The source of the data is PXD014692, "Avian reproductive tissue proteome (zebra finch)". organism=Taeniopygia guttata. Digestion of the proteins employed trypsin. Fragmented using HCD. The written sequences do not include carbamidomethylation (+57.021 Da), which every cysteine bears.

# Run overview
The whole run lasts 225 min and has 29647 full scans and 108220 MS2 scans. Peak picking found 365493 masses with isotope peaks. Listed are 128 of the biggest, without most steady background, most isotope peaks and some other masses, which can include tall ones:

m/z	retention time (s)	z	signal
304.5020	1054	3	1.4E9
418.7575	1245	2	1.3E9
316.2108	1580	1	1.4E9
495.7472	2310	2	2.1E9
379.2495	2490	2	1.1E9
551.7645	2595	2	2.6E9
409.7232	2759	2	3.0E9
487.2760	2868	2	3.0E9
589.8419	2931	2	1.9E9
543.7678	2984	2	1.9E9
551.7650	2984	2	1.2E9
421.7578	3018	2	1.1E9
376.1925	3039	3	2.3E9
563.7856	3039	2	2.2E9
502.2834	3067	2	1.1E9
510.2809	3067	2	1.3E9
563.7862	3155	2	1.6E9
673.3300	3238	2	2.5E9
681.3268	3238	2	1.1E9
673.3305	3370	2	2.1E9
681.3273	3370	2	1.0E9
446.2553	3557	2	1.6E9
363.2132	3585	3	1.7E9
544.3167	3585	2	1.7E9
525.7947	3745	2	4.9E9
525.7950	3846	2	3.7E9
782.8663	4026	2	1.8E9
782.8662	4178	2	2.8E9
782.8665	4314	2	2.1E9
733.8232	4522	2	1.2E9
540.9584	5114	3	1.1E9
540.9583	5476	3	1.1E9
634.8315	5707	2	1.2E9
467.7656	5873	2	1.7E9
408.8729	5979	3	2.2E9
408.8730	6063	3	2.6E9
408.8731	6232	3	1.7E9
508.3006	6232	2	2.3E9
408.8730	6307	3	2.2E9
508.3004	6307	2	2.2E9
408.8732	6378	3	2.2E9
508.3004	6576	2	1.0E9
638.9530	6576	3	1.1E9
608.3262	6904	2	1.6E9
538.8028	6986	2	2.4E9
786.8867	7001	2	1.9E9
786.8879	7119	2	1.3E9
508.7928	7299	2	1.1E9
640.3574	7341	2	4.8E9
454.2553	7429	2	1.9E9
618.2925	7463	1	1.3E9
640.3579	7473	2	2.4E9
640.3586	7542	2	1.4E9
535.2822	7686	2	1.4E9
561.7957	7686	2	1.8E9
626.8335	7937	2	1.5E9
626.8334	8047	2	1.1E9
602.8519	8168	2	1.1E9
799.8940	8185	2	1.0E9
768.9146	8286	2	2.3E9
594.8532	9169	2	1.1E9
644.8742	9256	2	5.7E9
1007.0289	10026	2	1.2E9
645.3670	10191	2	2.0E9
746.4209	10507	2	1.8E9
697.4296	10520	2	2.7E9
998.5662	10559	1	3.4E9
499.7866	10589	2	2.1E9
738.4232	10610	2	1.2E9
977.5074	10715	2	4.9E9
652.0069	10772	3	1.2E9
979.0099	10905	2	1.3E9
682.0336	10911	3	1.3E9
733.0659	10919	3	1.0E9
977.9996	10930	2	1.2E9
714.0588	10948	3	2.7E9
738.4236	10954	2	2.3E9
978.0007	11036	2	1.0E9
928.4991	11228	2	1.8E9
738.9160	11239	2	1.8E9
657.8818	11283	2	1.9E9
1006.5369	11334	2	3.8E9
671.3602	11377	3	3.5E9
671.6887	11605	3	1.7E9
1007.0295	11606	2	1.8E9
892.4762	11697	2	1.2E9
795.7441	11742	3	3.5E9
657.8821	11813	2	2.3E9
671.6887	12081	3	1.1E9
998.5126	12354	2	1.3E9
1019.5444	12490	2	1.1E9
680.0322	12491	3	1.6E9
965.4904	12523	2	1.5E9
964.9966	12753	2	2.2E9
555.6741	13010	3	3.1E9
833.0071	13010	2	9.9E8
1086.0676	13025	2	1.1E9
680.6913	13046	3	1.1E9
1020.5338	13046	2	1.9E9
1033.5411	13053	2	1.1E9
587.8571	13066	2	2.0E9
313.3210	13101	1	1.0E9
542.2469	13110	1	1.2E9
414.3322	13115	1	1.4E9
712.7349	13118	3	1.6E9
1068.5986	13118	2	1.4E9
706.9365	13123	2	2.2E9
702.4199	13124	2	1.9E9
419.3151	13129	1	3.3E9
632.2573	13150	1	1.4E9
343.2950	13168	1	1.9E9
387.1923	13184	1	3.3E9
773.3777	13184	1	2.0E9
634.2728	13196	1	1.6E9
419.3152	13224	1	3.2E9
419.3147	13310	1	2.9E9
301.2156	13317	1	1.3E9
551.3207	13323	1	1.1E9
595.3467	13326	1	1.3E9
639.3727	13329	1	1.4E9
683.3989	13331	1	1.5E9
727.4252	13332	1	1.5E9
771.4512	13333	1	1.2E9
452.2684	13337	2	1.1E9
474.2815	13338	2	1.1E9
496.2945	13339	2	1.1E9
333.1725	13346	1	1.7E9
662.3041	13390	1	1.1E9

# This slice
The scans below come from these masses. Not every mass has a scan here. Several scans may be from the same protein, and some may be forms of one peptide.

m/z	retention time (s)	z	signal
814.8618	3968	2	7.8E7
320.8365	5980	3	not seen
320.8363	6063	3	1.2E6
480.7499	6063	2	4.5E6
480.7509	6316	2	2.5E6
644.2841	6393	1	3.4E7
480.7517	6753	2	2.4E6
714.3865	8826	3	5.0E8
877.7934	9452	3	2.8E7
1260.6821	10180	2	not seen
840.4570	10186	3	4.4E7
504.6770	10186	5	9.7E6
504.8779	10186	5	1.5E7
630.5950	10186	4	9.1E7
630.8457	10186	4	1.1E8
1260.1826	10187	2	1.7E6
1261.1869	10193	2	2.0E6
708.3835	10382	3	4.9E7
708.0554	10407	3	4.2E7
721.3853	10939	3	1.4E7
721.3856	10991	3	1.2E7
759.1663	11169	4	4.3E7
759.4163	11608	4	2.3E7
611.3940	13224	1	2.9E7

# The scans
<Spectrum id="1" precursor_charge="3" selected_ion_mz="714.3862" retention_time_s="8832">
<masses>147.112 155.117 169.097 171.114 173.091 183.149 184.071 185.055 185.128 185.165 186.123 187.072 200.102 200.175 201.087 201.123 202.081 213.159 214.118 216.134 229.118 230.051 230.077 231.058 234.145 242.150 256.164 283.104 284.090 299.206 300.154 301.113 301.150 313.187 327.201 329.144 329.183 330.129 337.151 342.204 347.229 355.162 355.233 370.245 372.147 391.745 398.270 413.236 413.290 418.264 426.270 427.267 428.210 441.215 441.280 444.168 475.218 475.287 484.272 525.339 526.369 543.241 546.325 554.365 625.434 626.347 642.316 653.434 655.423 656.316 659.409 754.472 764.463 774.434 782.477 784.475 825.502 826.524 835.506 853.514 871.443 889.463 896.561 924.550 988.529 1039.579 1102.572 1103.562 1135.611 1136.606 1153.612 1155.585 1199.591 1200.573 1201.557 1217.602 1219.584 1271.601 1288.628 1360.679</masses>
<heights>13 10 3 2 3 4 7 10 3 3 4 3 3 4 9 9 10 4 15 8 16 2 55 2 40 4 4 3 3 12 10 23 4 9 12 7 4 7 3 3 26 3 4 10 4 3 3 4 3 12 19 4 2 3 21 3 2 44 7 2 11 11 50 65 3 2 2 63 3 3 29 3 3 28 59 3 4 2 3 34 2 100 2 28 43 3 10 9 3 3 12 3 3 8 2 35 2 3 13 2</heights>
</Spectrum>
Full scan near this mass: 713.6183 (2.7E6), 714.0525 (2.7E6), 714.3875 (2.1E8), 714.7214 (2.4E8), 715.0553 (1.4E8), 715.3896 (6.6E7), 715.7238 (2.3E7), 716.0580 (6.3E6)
Possible sequences:
1. KVAAALVEAAN[+0.9840]NVDDLAGALSK (prob. 0.75)
2. KVAAALVEAANN[+0.9840]VDDLAGALSK (prob. 0.20)
The site of the modification is ambiguous.
Assignments (first sequence): 147.112: y1; 171.114: internal VA; 173.091: internal EA-CO; 185.128: internal AL; 185.165: internal LV-CO; 186.123: internal NV-CO; 187.072: internal AN[+0.9840]; 200.102: internal AGA; 200.175: a2; 201.087: internal EA; 201.123: y4-NH3++; 202.081: internal N[+0.9840]N-CO; 213.159: internal LV; 214.118: internal NV; 216.134: y2-H2O; 229.118: internal VE; 230.077: internal N[+0.9840]N; 234.145: y2; 242.150: internal VAA; 256.164: internal AAL; 299.206: b3; 300.154: internal VEA; 301.113: internal AN[+0.9840]N; 313.187: internal VAAA; 327.201: internal AAAL; 329.144: internal N[+0.9840]NV; 329.183: internal GALS; 330.129: internal VDD; 342.204: internal LVE; 347.229: y3; 355.233: internal AALV; 370.245: b4; 391.745: b8++; 413.236: internal ALVE; 418.264: y4; 441.280: b5; 475.287: y5; 526.369: a6; 546.325: y6; 554.365: b6; 653.434: b7; 659.409: y7; 764.463: b8-H2O; 774.434: y8; 782.477: b8; 835.506: b9-H2O; 853.514: b9; 889.463: y9; 896.561: a10; 924.550: b10; 988.529: y10; 1039.579: b11; 1102.572: y11; 1135.611: b12-H2O; 1136.606: b12-H2O M+1; 1153.612: b12; 1199.591: y12-H2O; 1200.573: y12-NH3; 1217.602: y12; 1271.601: y13-NH3; 1288.628: y13

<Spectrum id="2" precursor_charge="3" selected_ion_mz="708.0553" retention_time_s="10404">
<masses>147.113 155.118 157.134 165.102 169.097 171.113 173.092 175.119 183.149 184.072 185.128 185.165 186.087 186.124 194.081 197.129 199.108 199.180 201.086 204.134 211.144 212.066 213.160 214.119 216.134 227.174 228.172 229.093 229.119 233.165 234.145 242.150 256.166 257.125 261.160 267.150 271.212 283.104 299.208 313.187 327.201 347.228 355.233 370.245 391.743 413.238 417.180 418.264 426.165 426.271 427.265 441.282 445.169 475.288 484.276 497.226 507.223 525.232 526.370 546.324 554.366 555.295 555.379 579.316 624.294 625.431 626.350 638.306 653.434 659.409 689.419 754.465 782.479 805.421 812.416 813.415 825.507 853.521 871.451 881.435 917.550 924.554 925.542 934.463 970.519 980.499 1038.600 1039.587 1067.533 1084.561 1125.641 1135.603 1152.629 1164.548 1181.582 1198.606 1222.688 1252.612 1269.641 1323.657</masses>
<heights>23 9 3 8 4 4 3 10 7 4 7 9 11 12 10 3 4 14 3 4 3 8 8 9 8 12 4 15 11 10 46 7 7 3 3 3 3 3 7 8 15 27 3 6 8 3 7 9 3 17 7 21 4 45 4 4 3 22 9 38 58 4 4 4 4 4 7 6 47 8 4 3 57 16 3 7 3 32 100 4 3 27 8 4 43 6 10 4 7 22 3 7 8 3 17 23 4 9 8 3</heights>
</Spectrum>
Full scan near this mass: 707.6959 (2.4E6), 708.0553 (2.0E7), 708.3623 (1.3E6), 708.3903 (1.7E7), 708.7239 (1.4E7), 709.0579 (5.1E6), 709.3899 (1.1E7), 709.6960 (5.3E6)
Possible sequences:
1. KVAAALVEAANNVDD[-18.0106]LAGALSK (prob. 0.45)
2. KVAAALVEAANNVD[-18.0106]DLAGALSK (prob. 0.40)
The site of the modification is ambiguous.
Assignments (first sequence): 147.113: y1; 157.134: internal AL-CO; 171.113: internal VA; 173.092: internal EA-CO; 185.128: internal AL; 185.165: internal LV-CO; 186.087: internal AN; 186.124: internal NV-CO; 201.086: internal EA; 211.144: b2-NH3; 213.160: internal LV; 214.119: internal NV; 216.134: y2-H2O; 228.172: b2; 229.093: internal NN; 229.119: internal VE; 234.145: y2; 242.150: internal VAA; 256.166: internal AAL; 257.125: internal AAN; 271.212: a3; 299.208: b3; 313.187: internal VAAA; 327.201: internal AAAL; 347.228: y3; 355.233: internal AALV; 370.245: b4; 391.743: b8++; 413.238: internal ALVE; 418.264: y4; 426.165: internal NVDD[-18.0106]; 427.265: b9++; 441.282: b5; 475.288: y5; 526.370: a6; 546.324: y6; 554.366: b6; 626.350: b13++; 653.434: b7; 659.409: y7; 782.479: b8; 853.521: b9; 871.451: y9; 924.554: b10; 970.519: y10; 1038.600: b11; 1067.533: y11-NH3; 1084.561: y11; 1135.603: b12-NH3; 1152.629: b12; 1181.582: y12-NH3; 1198.606: y12; 1252.612: y13-NH3; 1269.641: y13; 1323.657: y14-NH3

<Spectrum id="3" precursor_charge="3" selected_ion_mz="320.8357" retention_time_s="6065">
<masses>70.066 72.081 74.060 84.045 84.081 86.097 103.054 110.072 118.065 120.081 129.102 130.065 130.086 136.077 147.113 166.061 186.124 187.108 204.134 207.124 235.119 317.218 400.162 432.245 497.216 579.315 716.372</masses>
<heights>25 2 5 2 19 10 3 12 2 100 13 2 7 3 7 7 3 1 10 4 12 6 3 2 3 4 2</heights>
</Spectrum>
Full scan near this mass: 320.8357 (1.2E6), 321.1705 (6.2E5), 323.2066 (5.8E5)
Possible sequences:
1. FPHFDLGK (prob. 0.99)
Assignments: 70.066: imm(P); 74.060: y1++; 84.081: imm(K-NH3); 86.097: imm(L/I); 110.072: imm(H); 120.081: imm(F); 129.102: y1-H2O; 130.086: y1-NH3; 147.113: y1; 186.124: y2-H2O; 187.108: y2-NH3; 204.134: y2; 207.124: internal PH-CO; 235.119: internal PH; 317.218: y3; 400.162: internal HFD; 432.245: y4; 497.216: internal PHFD; 579.315: y5; 716.372: y6

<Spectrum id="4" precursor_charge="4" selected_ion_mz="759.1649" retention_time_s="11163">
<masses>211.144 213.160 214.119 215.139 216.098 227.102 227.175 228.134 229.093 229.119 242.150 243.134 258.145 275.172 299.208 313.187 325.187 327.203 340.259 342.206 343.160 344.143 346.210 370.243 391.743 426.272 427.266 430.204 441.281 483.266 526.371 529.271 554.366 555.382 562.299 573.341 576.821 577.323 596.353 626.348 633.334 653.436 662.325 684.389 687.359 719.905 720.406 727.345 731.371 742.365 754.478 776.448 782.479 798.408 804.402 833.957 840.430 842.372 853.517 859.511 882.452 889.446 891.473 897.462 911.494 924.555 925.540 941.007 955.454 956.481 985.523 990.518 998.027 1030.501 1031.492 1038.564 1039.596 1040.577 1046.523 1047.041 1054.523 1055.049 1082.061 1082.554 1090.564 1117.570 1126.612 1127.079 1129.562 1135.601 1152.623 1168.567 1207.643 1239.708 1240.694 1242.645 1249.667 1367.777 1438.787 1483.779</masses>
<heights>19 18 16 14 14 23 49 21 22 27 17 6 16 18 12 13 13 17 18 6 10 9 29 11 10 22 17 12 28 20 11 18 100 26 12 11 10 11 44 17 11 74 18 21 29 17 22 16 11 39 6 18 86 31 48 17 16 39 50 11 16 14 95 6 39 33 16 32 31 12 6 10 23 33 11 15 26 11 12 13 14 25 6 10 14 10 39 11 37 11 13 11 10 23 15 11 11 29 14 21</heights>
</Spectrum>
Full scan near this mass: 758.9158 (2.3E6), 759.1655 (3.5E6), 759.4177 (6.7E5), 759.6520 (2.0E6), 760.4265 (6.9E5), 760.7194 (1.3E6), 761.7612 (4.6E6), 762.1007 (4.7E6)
Possible sequences:
1. KVAAALVEAANNVDDLAGALSKLSDLHAQK at M+1 (prob. 0.99)
Assignments: 211.144: b2-NH3; 213.160: internal LV; 214.119: internal NV; 229.093: internal NN; 229.119: internal VE; 242.150: internal VAA; 258.145: y2-NH3; 275.172: y2; 299.208: b3; 313.187: internal VAAA; 327.203: internal AAAL; 344.143: internal DDL; 346.210: y3; 370.243: b4; 391.743: b8++; 427.266: b9++; 441.281: b5; 483.266: y4; 526.371: a6; 554.366: b6; 576.821: b12++; 577.323: b12++ M+1; 596.353: y5; 626.348: b13++; 653.436: b7; 684.389: y13++; 719.905: y14++; 720.406: y14++ M+1; 754.478: a8; 776.448: y15++; 782.479: b8; 798.408: y7; 833.957: y16++; 853.517: b9; 882.452: y17-H2O++; 891.473: y17++; 897.462: b19++; 911.494: y8; 924.555: b10; 941.007: y18++; 998.027: y19++; 1039.596: y9; 1046.523: y20-NH3++; 1055.049: y20++; 1082.061: y21-NH3++; 1082.554: y21-NH3++ M+1; 1090.564: y21++; 1117.570: y22-NH3++; 1126.612: y10; 1135.601: b12-NH3; 1152.623: b12; 1239.708: y11; 1367.777: y13; 1438.787: y14

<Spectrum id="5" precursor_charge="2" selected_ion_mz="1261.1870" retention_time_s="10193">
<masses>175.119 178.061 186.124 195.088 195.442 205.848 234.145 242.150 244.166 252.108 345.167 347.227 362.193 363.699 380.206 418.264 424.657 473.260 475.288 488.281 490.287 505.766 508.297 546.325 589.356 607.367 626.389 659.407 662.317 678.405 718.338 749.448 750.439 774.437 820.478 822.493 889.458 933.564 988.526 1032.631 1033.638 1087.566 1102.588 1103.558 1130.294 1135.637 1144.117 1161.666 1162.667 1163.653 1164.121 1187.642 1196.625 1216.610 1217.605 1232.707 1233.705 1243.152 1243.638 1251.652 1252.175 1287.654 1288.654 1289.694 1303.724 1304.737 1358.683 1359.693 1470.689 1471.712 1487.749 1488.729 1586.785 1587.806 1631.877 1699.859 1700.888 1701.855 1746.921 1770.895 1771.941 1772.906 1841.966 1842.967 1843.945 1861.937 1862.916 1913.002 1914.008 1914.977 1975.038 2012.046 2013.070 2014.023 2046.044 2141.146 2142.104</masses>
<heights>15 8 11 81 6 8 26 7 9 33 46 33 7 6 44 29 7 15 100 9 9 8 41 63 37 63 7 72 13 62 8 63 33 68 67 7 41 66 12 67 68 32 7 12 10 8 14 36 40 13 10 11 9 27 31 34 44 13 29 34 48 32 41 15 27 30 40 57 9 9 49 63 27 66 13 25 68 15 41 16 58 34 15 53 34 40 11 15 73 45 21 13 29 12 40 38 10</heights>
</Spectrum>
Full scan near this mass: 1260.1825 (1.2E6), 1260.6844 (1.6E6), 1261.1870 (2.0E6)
Possible sequences:
1. GHGKKVAAALVEAANN[+0.9840]VDDLAGALSK at M+1 (prob. 0.65)
2. GHGKKVAAALVEAAN[+0.9840]NVDDLAGALSK at M+1 (prob. 0.20)
3. anything else (prob. 0.15)
Assignments (first sequence): 186.124: internal GK; 195.088: b2; 234.145: y2; 242.150: internal VAA; 252.108: b3; 347.227: y3; 362.193: b4-H2O; 380.206: b4; 418.264: y4; 475.288: y5; 490.287: b5-H2O; 508.297: b5; 546.325: y6; 589.356: b6-H2O; 607.367: b6; 659.407: y7; 678.405: b7; 749.448: b8; 774.437: y8; 820.478: b9; 889.458: y9; 933.564: b10; 988.526: y10; 1032.631: b11; 1033.638: b11 M+1; 1087.566: b23++; 1103.558: y11; 1144.117: b24++; 1161.666: b12; 1162.667: b12 M+1; 1163.653: y24++; 1187.642: b25++; 1217.605: y12; 1232.707: b13; 1233.705: b13 M+1; 1251.652: parent-H2O++; 1252.175: parent-NH3++; 1288.654: y13; 1303.724: b14; 1304.737: b14 M+1; 1359.693: y14; 1470.689: y15-H2O; 1471.712: y15-NH3; 1488.729: y15; 1587.806: y16; 1631.877: b17; 1700.888: y17; 1746.921: b18; 1771.941: y18; 1842.967: y19; 1843.945: b19-H2O; 1861.937: b19; 1914.008: y20; 1975.038: b20; 2013.070: y21; 2046.044: b21; 2141.146: y22

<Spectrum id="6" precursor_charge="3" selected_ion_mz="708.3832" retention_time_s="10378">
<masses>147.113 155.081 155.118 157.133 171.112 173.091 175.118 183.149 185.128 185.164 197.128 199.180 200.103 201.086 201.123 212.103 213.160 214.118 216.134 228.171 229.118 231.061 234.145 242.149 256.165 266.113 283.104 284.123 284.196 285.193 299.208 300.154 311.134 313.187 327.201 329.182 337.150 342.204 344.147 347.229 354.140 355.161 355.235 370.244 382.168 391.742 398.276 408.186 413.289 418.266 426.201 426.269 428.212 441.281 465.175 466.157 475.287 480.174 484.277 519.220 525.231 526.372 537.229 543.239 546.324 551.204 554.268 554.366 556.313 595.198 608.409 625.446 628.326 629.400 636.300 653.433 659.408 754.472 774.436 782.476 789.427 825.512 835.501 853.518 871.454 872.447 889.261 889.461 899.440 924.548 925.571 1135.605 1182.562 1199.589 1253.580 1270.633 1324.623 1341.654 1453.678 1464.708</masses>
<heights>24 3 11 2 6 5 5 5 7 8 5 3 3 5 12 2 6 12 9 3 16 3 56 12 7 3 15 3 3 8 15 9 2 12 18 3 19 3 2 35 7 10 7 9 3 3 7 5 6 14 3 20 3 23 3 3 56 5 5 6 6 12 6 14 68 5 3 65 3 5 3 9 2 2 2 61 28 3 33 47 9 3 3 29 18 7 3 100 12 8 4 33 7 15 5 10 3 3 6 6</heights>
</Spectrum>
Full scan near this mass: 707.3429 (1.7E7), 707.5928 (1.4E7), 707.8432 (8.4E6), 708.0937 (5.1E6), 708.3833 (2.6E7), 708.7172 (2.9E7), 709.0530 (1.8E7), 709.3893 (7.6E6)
Possible sequences:
1. KVAAALVEAAN[-17.0265]NVDDLAGALSK (prob. 0.35)
2. KVAAALVEAANN[-17.0265]VDDLAGALSK (prob. 0.35)
3. anything else (prob. 0.30)
The site of the modification is ambiguous.
Assignments (first sequence): 147.113: y1; 157.133: internal AL-CO; 171.112: internal VA; 173.091: internal EA-CO; 185.128: internal AL; 185.164: internal LV-CO; 200.103: internal AGA; 201.086: internal EA; 201.123: y4-NH3++; 213.160: internal LV; 214.118: internal NV; 216.134: y2-H2O; 228.171: b2; 229.118: internal VE; 231.061: internal DD; 234.145: y2; 242.149: internal VAA; 256.165: internal AAL; 283.104: internal AN[-17.0265]N; 284.196: internal ALV; 299.208: b3; 300.154: internal VEA; 311.134: internal N[-17.0265]NV; 313.187: internal VAAA; 327.201: internal AAAL; 329.182: internal GALS; 342.204: internal LVE; 344.147: internal DDL; 347.229: y3; 354.140: internal AAN[-17.0265]N; 355.235: internal AALV; 370.244: b4; 391.742: b8++; 413.289: a5; 418.266: y4; 441.281: b5; 475.287: y5; 526.372: a6; 546.324: y6; 554.366: b6; 653.433: b7; 659.408: y7; 774.436: y8; 782.476: b8; 835.501: b9-H2O; 853.518: b9; 871.454: y9-H2O; 889.461: y9; 924.548: b10; 1135.605: b12; 1182.562: y12-NH3; 1199.589: y12; 1270.633: y13; 1341.654: y14; 1453.678: y15-NH3

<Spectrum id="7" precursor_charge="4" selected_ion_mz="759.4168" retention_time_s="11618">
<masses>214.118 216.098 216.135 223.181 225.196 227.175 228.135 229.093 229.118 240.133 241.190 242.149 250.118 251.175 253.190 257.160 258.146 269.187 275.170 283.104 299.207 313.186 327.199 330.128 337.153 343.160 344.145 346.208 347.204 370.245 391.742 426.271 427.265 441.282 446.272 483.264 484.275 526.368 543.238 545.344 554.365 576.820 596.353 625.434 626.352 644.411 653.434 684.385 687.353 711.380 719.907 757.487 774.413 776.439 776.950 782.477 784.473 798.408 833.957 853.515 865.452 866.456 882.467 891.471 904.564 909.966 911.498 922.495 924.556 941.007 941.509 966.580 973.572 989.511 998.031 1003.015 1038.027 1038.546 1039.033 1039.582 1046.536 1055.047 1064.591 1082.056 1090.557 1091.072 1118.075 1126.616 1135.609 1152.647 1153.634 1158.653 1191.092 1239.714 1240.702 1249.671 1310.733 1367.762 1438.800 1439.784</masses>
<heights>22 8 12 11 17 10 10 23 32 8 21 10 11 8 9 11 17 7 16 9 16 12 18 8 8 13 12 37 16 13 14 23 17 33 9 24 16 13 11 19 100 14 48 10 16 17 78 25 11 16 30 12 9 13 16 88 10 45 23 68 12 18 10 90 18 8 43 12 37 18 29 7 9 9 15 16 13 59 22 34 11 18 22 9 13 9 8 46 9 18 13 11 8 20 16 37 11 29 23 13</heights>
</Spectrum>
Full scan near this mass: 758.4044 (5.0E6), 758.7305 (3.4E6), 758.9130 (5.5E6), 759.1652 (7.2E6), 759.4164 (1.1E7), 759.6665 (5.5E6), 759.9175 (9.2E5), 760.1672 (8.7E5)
Possible sequences:
1. KVAAALVEAANNVDDLAGALSKLSDLHAQK at M+2 (prob. 0.99)
Assignments: 214.118: internal NV; 216.135: internal SK; 229.093: internal NN; 229.118: internal VE; 242.149: internal VAA; 257.160: y2-H2O; 258.146: y2-NH3; 275.170: y2; 299.207: b3; 313.186: internal VAAA; 330.128: internal VDD; 344.145: internal DDL; 346.208: y3; 347.204: y9+++; 370.245: b4; 391.742: b8++; 427.265: b9++; 441.282: b5; 483.264: y4; 526.368: a6; 554.365: b6; 576.820: b12++; 596.353: y5; 625.434: a7; 626.352: b13++; 653.434: b7; 684.385: y13++; 711.380: y6; 719.907: y14++; 776.439: y15++; 782.477: b8; 798.408: y7; 833.957: y16++; 853.515: b9; 882.467: y17-H2O++; 891.471: y17++; 911.498: y8; 924.556: b10; 941.007: y18++; 941.509: y18++ M+1; 989.511: y19-NH3++; 998.031: y19++; 1039.582: y9; 1046.536: y20-NH3++; 1055.047: y20++; 1082.056: y21-NH3++; 1090.557: y21++; 1126.616: y10; 1135.609: b12-NH3; 1152.647: b12; 1239.714: y11; 1310.733: y12; 1367.762: y13; 1438.800: y14

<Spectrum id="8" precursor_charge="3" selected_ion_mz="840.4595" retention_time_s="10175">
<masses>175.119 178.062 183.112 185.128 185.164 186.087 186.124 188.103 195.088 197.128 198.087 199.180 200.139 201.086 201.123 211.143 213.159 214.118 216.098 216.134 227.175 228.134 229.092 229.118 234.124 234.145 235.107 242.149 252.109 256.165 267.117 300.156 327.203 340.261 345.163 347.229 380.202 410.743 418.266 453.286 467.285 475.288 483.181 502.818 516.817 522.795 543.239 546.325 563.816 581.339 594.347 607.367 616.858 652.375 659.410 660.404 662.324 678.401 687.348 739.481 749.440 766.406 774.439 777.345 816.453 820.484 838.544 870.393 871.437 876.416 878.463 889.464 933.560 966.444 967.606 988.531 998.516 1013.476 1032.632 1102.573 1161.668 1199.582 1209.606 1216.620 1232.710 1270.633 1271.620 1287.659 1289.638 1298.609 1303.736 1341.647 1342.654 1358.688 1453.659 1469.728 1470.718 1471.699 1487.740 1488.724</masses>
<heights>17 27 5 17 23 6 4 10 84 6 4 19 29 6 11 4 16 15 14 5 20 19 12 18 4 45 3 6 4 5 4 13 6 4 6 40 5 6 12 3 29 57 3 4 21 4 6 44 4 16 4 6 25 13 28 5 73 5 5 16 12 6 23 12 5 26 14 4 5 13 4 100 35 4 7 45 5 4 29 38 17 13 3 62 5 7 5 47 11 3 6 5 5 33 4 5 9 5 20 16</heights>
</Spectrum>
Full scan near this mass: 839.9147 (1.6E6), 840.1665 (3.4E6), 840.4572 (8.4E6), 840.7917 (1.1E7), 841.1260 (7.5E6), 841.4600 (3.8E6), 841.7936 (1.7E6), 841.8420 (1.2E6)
Possible sequences:
1. GHGKKVAAALVEAANNVDDLAGALSK (prob. 0.99)
Assignments: 185.128: internal AL; 185.164: internal LV-CO; 186.087: internal AN; 186.124: internal GK; 195.088: b2; 201.086: internal EA; 201.123: y4-NH3++; 213.159: internal LV; 214.118: internal NV; 216.134: y2-H2O; 229.092: internal NN; 229.118: internal VE; 234.145: y2; 242.149: internal VAA; 252.109: b3; 256.165: internal AAL; 300.156: internal VEA; 327.203: internal AAAL; 347.229: y3; 380.202: b4; 410.743: b9++; 418.266: y4; 467.285: b10++; 475.288: y5; 516.817: b11++; 546.325: y6; 581.339: b12++; 607.367: b6; 616.858: b13++; 652.375: b14++; 659.410: y7; 678.401: b7; 749.440: b8; 774.439: y8; 820.484: b9; 889.464: y9; 933.560: b10; 988.531: y10; 1032.632: b11; 1102.573: y11; 1161.668: b12; 1199.582: y12-NH3; 1216.620: y12; 1232.710: b13; 1270.633: y13-NH3; 1287.659: y13; 1303.736: b14; 1341.647: y14-NH3; 1342.654: y14-NH3 M+1; 1358.688: y14; 1469.728: y15-H2O; 1470.718: y15-NH3; 1487.740: y15

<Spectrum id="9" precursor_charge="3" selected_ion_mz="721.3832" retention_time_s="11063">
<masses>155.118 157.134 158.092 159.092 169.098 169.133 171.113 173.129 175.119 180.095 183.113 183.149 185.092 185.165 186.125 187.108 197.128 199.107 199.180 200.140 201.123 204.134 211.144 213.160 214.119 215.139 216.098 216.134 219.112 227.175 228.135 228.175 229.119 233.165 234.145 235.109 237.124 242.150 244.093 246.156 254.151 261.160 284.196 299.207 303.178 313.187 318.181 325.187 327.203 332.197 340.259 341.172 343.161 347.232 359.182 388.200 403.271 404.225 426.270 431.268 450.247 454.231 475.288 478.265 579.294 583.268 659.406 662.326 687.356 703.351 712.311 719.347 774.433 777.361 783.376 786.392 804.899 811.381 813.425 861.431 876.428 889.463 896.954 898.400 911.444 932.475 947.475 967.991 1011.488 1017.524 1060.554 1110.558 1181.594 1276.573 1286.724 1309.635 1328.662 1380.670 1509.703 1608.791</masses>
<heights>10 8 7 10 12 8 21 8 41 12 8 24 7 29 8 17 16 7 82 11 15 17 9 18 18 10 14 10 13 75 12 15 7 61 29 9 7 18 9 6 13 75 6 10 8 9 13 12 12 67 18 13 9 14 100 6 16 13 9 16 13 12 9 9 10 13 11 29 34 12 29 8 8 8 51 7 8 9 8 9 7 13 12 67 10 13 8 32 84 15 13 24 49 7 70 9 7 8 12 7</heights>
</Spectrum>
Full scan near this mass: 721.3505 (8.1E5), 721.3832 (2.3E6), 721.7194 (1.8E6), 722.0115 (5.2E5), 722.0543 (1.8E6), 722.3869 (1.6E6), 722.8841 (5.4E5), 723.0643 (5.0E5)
Possible sequences:
1. KVAAALVEAANNVDDLAGALSK + a sodium ion in place of a proton (+21.982 Da) (site open) (prob. 0.40)
2. anything else (prob. 0.60)
Assignments: 201.123: y4-NH3++; 211.144: b2-NH3; 216.134: y2-H2O; 228.175: b2; 234.145: y2; 299.207: b3; 347.232: y3; 475.288: y5; 659.406: y7; 774.433: y8; 804.899: y16++; 861.431: y17++; 896.954: y18++; 911.444: y9; 932.475: y19++; 967.991: y20++; 1017.524: y21++; 1309.635: y13; 1380.670: y14; 1509.703: y15; 1608.791: y16

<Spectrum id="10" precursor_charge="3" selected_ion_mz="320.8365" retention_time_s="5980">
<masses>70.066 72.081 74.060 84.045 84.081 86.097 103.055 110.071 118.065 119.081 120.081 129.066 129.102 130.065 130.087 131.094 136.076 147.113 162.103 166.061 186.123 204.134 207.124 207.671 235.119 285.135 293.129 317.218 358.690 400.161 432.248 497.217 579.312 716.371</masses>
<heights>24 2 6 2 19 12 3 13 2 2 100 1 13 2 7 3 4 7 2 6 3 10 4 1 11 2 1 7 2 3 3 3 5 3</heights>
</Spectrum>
Same precursor as scan 3. The peaks in common include that scan's y1, y1++, y2, y3, y4, y5 and y6.
Possible sequences:
1. FPHFDLGK (prob. 0.99)
Assignments: 70.066: imm(P); 74.060: y1++; 84.081: imm(K-NH3); 86.097: imm(L/I); 110.071: imm(H); 120.081: imm(F); 129.102: y1-H2O; 130.087: y1-NH3; 147.113: y1; 186.123: y2-H2O; 204.134: y2; 207.124: internal PH-CO; 235.119: internal PH; 285.135: internal HF; 317.218: y3; 358.690: y6++; 400.161: internal HFD; 432.248: y4; 497.217: internal PHFD; 579.312: y5; 716.371: y6

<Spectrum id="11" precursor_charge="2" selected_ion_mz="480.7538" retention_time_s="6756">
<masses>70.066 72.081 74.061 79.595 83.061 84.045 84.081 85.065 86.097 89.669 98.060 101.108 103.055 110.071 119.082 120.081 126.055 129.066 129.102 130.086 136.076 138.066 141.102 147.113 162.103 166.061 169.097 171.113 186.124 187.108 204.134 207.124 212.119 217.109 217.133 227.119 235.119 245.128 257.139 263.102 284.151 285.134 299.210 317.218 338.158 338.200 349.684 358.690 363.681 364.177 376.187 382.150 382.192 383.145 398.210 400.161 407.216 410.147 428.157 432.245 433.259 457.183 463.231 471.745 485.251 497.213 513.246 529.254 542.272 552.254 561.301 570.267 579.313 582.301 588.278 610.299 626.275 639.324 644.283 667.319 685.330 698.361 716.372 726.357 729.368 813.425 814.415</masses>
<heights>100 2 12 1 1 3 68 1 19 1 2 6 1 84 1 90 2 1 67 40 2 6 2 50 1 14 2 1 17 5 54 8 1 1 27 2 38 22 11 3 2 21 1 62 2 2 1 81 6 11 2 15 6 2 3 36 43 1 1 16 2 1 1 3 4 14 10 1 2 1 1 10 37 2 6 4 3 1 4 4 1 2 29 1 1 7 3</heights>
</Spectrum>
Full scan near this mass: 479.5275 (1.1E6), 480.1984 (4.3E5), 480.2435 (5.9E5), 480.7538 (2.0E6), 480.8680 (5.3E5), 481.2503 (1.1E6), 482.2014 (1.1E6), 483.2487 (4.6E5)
Same neutral mass as scan 10, in a different charge state, but 13 min later. Shared peaks include scan 10's y1, y2, y3, y4, y5, y6 and y6++.
Possible sequences:
1. FPHFDLGK (prob. 0.99)
Assignments: 70.066: imm(P); 84.081: imm(K-NH3); 86.097: imm(L/I); 101.108: imm(K); 110.071: imm(H); 120.081: imm(F); 129.102: y1-H2O; 130.086: y1-NH3; 147.113: y1; 171.113: internal LG; 186.124: y2-H2O; 187.108: y2-NH3; 204.134: y2; 207.124: internal PH-CO; 217.133: a2; 227.119: b2-H2O; 235.119: internal PH; 245.128: b2; 257.139: internal HF-CO; 263.102: internal FD; 285.134: internal HF; 299.210: y3-H2O; 317.218: y3; 349.684: y6-H2O++; 358.690: y6++; 364.177: b3-H2O; 376.187: internal FDL; 398.210: y7-H2O++; 400.161: internal HFD; 407.216: y7++; 432.245: y4; 471.745: parent-H2O++; 497.213: internal PHFD; 513.246: internal HFDL; 529.254: b4; 561.301: y5-H2O; 579.313: y5; 610.299: internal PHFDL; 626.275: b5-H2O; 644.283: b5; 667.319: internal PHFDLG; 698.361: y6-H2O; 716.372: y6; 813.425: y7

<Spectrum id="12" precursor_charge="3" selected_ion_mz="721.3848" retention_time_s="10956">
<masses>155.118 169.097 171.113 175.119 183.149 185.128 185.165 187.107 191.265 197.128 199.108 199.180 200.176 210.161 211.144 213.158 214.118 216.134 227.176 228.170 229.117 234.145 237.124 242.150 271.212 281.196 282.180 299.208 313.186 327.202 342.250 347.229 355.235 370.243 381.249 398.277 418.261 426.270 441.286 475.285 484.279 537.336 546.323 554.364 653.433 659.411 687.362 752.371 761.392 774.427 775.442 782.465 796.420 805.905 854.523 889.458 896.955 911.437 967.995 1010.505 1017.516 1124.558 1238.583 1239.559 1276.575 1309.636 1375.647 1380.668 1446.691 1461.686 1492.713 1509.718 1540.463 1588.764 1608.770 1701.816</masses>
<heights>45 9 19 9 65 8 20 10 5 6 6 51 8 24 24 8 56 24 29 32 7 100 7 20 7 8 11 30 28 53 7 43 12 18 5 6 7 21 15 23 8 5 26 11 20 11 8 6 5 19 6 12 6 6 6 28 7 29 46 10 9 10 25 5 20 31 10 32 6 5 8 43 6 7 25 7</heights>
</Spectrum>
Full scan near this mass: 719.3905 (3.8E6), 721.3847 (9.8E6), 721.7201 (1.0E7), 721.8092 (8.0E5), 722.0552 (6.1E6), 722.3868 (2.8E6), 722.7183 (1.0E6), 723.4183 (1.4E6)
Compared with scan 8, the neutral mass is about 357.22 Da lighter. Recurring here: scan 8's y2, y3, y4, y5, y6, y7 and y8.
Possible sequences:
1. KVAAALVEAANNVDDLAGALSK and a sodium ion in place of a proton (+21.982 Da), position not fixed by the fragments (prob. 0.90)
Assignments: 171.113: internal VA; 185.128: internal AL; 185.165: internal LV-CO; 200.176: a2; 210.161: b2-H2O; 211.144: b2-NH3; 213.158: internal LV; 214.118: internal NV; 216.134: y2-H2O; 228.170: b2; 229.117: internal VE; 234.145: y2; 242.150: internal VAA; 271.212: a3; 281.196: b3-H2O; 282.180: b3-NH3; 299.208: b3; 313.186: internal VAAA; 327.202: internal AAAL; 342.250: a4; 347.229: y3; 355.235: internal AALV; 370.243: b4; 418.261: y4; 441.286: b5; 475.285: y5; 537.336: b6-NH3; 546.323: y6; 554.364: b6; 653.433: b7; 659.411: y7; 752.371: b15++; 774.427: y8; 782.465: b8; 896.955: y18++; 911.437: y9; 967.995: y20++; 1010.505: y10; 1017.516: y21++; 1124.558: y11; 1238.583: y12; 1309.636: y13; 1380.668: y14; 1492.713: y15-NH3; 1509.718: y15; 1608.770: y16

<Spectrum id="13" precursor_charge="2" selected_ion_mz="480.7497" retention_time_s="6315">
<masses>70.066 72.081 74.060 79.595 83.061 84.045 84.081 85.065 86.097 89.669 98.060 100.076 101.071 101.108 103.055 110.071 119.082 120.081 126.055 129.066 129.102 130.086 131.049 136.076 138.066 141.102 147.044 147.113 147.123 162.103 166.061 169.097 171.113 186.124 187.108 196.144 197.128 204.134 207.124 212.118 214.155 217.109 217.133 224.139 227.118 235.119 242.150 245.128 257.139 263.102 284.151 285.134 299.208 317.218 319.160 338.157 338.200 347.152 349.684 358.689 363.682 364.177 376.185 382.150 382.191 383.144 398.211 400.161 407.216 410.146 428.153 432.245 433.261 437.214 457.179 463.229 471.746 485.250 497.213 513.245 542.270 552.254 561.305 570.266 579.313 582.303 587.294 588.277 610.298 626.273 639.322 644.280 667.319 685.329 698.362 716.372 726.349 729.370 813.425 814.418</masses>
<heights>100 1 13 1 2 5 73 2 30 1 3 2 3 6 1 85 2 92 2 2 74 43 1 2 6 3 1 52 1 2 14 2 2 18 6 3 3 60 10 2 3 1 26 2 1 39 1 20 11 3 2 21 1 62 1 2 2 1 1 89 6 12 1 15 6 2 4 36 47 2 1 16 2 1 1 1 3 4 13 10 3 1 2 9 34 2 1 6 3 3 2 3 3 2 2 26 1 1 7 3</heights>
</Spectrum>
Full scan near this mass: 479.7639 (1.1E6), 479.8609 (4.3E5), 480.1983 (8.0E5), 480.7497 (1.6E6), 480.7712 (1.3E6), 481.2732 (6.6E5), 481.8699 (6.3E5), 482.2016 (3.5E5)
The same neutral mass as scan 3, in a different charge state, but 4 min later. Shared peaks include that scan's y1, y2, y3, y4, y5 and y6.
Possible sequences:
1. FPHFDLGK (prob. 0.99)
Assignments: 70.066: imm(P); 84.081: imm(K-NH3); 86.097: imm(L/I); 101.108: imm(K); 110.071: imm(H); 120.081: imm(F); 129.102: y1-H2O; 130.086: y1-NH3; 147.113: y1; 171.113: internal LG; 186.124: y2-H2O; 187.108: y2-NH3; 204.134: y2; 207.124: internal PH-CO; 217.133: a2; 227.118: b2-H2O; 235.119: internal PH; 245.128: b2; 257.139: internal HF-CO; 263.102: internal FD; 285.134: internal HF; 299.208: y3-H2O; 317.218: y3; 349.684: y6-H2O++; 358.689: y6++; 364.177: b3-H2O; 376.185: internal FDL; 382.191: b3; 398.211: y7-H2O++; 400.161: internal HFD; 407.216: y7++; 432.245: y4; 471.746: parent-H2O++; 497.213: internal PHFD; 513.245: internal HFDL; 561.305: y5-H2O; 579.313: y5; 610.298: internal PHFDL; 626.273: b5-H2O; 644.280: b5; 667.319: internal PHFDLG; 698.362: y6-H2O; 716.372: y6; 813.425: y7

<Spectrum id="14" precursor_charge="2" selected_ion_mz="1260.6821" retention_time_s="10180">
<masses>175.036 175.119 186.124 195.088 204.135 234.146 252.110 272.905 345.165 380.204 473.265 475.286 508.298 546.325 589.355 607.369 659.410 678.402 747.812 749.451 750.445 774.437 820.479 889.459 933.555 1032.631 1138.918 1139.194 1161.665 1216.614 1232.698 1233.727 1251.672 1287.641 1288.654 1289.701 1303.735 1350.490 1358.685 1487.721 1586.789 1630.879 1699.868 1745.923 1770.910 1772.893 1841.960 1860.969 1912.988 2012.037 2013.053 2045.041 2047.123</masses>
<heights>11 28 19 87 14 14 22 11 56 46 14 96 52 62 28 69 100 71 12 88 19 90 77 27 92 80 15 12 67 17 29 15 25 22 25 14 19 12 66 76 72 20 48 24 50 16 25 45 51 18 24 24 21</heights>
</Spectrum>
Possible sequences:
1. GHGKKVAAALVEAANNVDDLAGALSK at M+1 (prob. 0.99)
Assignments: 186.124: internal GK; 195.088: b2; 234.146: y2; 252.110: b3; 380.204: b4; 475.286: y5; 508.298: b5; 546.325: y6; 589.355: b6-H2O; 607.369: b6; 659.410: y7; 678.402: b7; 749.451: b8; 774.437: y8; 820.479: b9; 889.459: y9; 933.555: b10; 1032.631: b11; 1161.665: b12; 1216.614: y12; 1232.698: b13; 1251.672: parent-NH3++; 1287.641: y13; 1288.654: y13 M+1; 1303.735: b14; 1358.685: y14; 1487.721: y15; 1586.789: y16; 1630.879: b17; 1699.868: y17; 1745.923: b18; 1770.910: y18; 1841.960: y19; 1860.969: b19; 1912.988: y20; 2012.037: y21; 2013.053: y21 M+1; 2045.041: b21

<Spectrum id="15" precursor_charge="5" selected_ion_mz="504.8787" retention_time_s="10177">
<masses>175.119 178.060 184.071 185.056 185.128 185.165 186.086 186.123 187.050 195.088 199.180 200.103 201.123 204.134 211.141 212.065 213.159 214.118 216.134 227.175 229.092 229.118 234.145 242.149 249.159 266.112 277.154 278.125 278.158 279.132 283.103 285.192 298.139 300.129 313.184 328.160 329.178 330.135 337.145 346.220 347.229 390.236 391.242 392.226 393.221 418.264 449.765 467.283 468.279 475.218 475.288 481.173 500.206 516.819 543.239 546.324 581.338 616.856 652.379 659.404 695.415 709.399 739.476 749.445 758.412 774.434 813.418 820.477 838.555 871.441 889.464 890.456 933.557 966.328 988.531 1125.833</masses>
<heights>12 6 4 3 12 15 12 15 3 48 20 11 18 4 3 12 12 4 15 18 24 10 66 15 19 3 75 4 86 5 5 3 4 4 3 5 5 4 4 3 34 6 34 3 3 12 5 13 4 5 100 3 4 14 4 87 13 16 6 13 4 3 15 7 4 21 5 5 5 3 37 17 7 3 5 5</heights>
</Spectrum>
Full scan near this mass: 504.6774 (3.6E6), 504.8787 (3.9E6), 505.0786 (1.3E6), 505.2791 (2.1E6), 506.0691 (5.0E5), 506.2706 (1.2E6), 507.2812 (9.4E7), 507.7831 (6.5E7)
Possible sequences:
1. GHGKKVAAALVEAANNVDDLAGALSK at M+1 (prob. 0.95)
Assignments: 185.128: internal AL; 185.165: internal LV-CO; 186.086: internal AN; 186.123: internal GK; 195.088: b2; 200.103: internal AGA; 201.123: y4-NH3++; 213.159: internal LV; 214.118: internal NV; 216.134: y2-H2O; 229.092: internal NN; 229.118: internal VE; 234.145: y2; 242.149: internal VAA; 300.129: internal ANN; 313.184: internal VAAA; 328.160: internal NNV; 347.229: y3; 418.264: y4; 467.283: b10++; 475.288: y5; 516.819: b11++; 546.324: y6; 581.338: b12++; 616.856: b13++; 652.379: b14++; 659.404: y7; 709.399: b15++; 749.445: b8; 774.434: y8; 820.477: b9; 871.441: y9-H2O; 889.464: y9; 933.557: b10; 988.531: y10

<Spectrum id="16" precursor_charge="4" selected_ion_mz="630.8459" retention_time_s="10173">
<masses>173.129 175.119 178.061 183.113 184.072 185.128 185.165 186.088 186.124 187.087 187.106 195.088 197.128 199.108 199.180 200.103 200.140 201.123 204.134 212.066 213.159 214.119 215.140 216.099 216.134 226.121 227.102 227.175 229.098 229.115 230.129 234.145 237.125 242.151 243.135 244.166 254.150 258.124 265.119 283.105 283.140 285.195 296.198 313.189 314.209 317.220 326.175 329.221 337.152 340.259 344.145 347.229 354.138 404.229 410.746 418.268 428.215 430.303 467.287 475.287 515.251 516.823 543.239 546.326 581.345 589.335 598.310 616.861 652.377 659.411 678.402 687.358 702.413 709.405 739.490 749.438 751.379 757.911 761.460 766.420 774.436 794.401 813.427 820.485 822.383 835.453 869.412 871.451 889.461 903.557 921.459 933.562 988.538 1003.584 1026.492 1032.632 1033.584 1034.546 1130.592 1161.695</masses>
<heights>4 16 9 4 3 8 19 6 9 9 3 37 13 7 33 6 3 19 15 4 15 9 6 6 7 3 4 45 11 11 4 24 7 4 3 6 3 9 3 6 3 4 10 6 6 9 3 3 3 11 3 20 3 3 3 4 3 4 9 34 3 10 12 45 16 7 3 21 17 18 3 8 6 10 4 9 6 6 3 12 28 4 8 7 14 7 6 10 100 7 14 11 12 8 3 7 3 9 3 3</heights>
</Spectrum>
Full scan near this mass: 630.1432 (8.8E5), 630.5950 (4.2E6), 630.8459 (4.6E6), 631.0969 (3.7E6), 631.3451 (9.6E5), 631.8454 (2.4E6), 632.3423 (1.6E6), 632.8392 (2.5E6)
Possible sequences:
1. GHGKKVAAALVEAANNVDDLAGALSK at M+1 (prob. 0.98)
Assignments: 185.128: internal AL; 185.165: internal LV-CO; 186.088: internal AN; 186.124: internal GK; 195.088: b2; 200.103: internal AGA; 201.123: y4-NH3++; 213.159: internal LV; 214.119: internal NV; 216.134: y2-H2O; 234.145: y2; 242.151: internal VAA; 313.189: internal VAAA; 329.221: y3-H2O; 344.145: internal DDL; 347.229: y3; 410.746: b9++; 418.268: y4; 467.287: b10++; 475.287: y5; 516.823: b11++; 546.326: y6; 581.345: b12++; 616.861: b13++; 652.377: b14++; 659.411: y7; 678.402: b7; 709.405: b15++; 749.438: b8; 757.911: b16-NH3++; 766.420: b16++; 774.436: y8; 820.485: b9; 871.451: y9-H2O; 889.461: y9; 933.562: b10; 988.538: y10; 1032.632: b11; 1161.695: b12

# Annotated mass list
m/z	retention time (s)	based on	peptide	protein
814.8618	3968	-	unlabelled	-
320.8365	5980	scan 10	FPHFDLGK	HBAA (or a close relative)
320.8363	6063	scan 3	FPHFDLGK	HBAA (or a close relative)
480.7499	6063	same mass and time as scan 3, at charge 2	FPHFDLGK	HBAA (or a close relative)
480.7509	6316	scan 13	FPHFDLGK	HBAA (or a close relative)
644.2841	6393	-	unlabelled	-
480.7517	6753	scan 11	FPHFDLGK	HBAA (or a close relative)
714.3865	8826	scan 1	KVAAALVEAAN[+0.9840]NVDDLAGALSK (site uncertain)	HBAA (or a close relative)
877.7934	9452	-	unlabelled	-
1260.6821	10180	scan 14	GHGKKVAAALVEAANNVDDLAGALSK at M+1	HBAA (or a close relative)
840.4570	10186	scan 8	GHGKKVAAALVEAANNVDDLAGALSK	HBAA (or a close relative)
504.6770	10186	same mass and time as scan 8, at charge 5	GHGKKVAAALVEAANNVDDLAGALSK	HBAA (or a close relative)
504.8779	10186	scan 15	GHGKKVAAALVEAANNVDDLAGALSK at M+1	HBAA (or a close relative)
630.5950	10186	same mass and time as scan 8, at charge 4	GHGKKVAAALVEAANNVDDLAGALSK	HBAA (or a close relative)
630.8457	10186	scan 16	GHGKKVAAALVEAANNVDDLAGALSK at M+1	HBAA (or a close relative)
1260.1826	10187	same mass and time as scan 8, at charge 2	GHGKKVAAALVEAANNVDDLAGALSK	HBAA (or a close relative)
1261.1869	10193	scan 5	GHGKKVAAALVEAANN[+0.9840]VDDLAGALSK at M+1 (uncertain)	HBAA (or a close relative)
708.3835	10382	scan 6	KVAAALVEAAN[-17.0265]NVDDLAGALSK (only a guess)	HBAA (or a close relative), if the peptide is right
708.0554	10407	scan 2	KVAAALVEAANNVDD[-18.0106]LAGALSK (site uncertain)	HBAA (or a close relative)
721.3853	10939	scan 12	KVAAALVEAANNVDDLAGALSK with a sodium ion in place of a proton (+21.982 Da) (unlocalised)	HBAA (or a close relative)
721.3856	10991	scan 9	KVAAALVEAANNVDDLAGALSK and a sodium ion in place of a proton (+21.982 Da), position not fixed by the fragments (only a guess)	HBAA (or a close relative), if the peptide is right
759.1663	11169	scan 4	KVAAALVEAANNVDDLAGALSKLSDLHAQK at M+1	HBAA (or a close relative)
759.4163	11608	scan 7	KVAAALVEAANNVDDLAGALSKLSDLHAQK at M+2	HBAA (or a close relative)
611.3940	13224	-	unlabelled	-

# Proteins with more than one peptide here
- Scans 1, 2, 3, 4, 5, 7, 8, 10, 11, 12, 13, 14, 15 and 16: 4 peptides of Hemoglobin alpha, subunit A (HBAA, B5G3P7). These scans cover residues 44-51 and 58-91 of its 142 residues. Scans 6 and 9 may belong here too.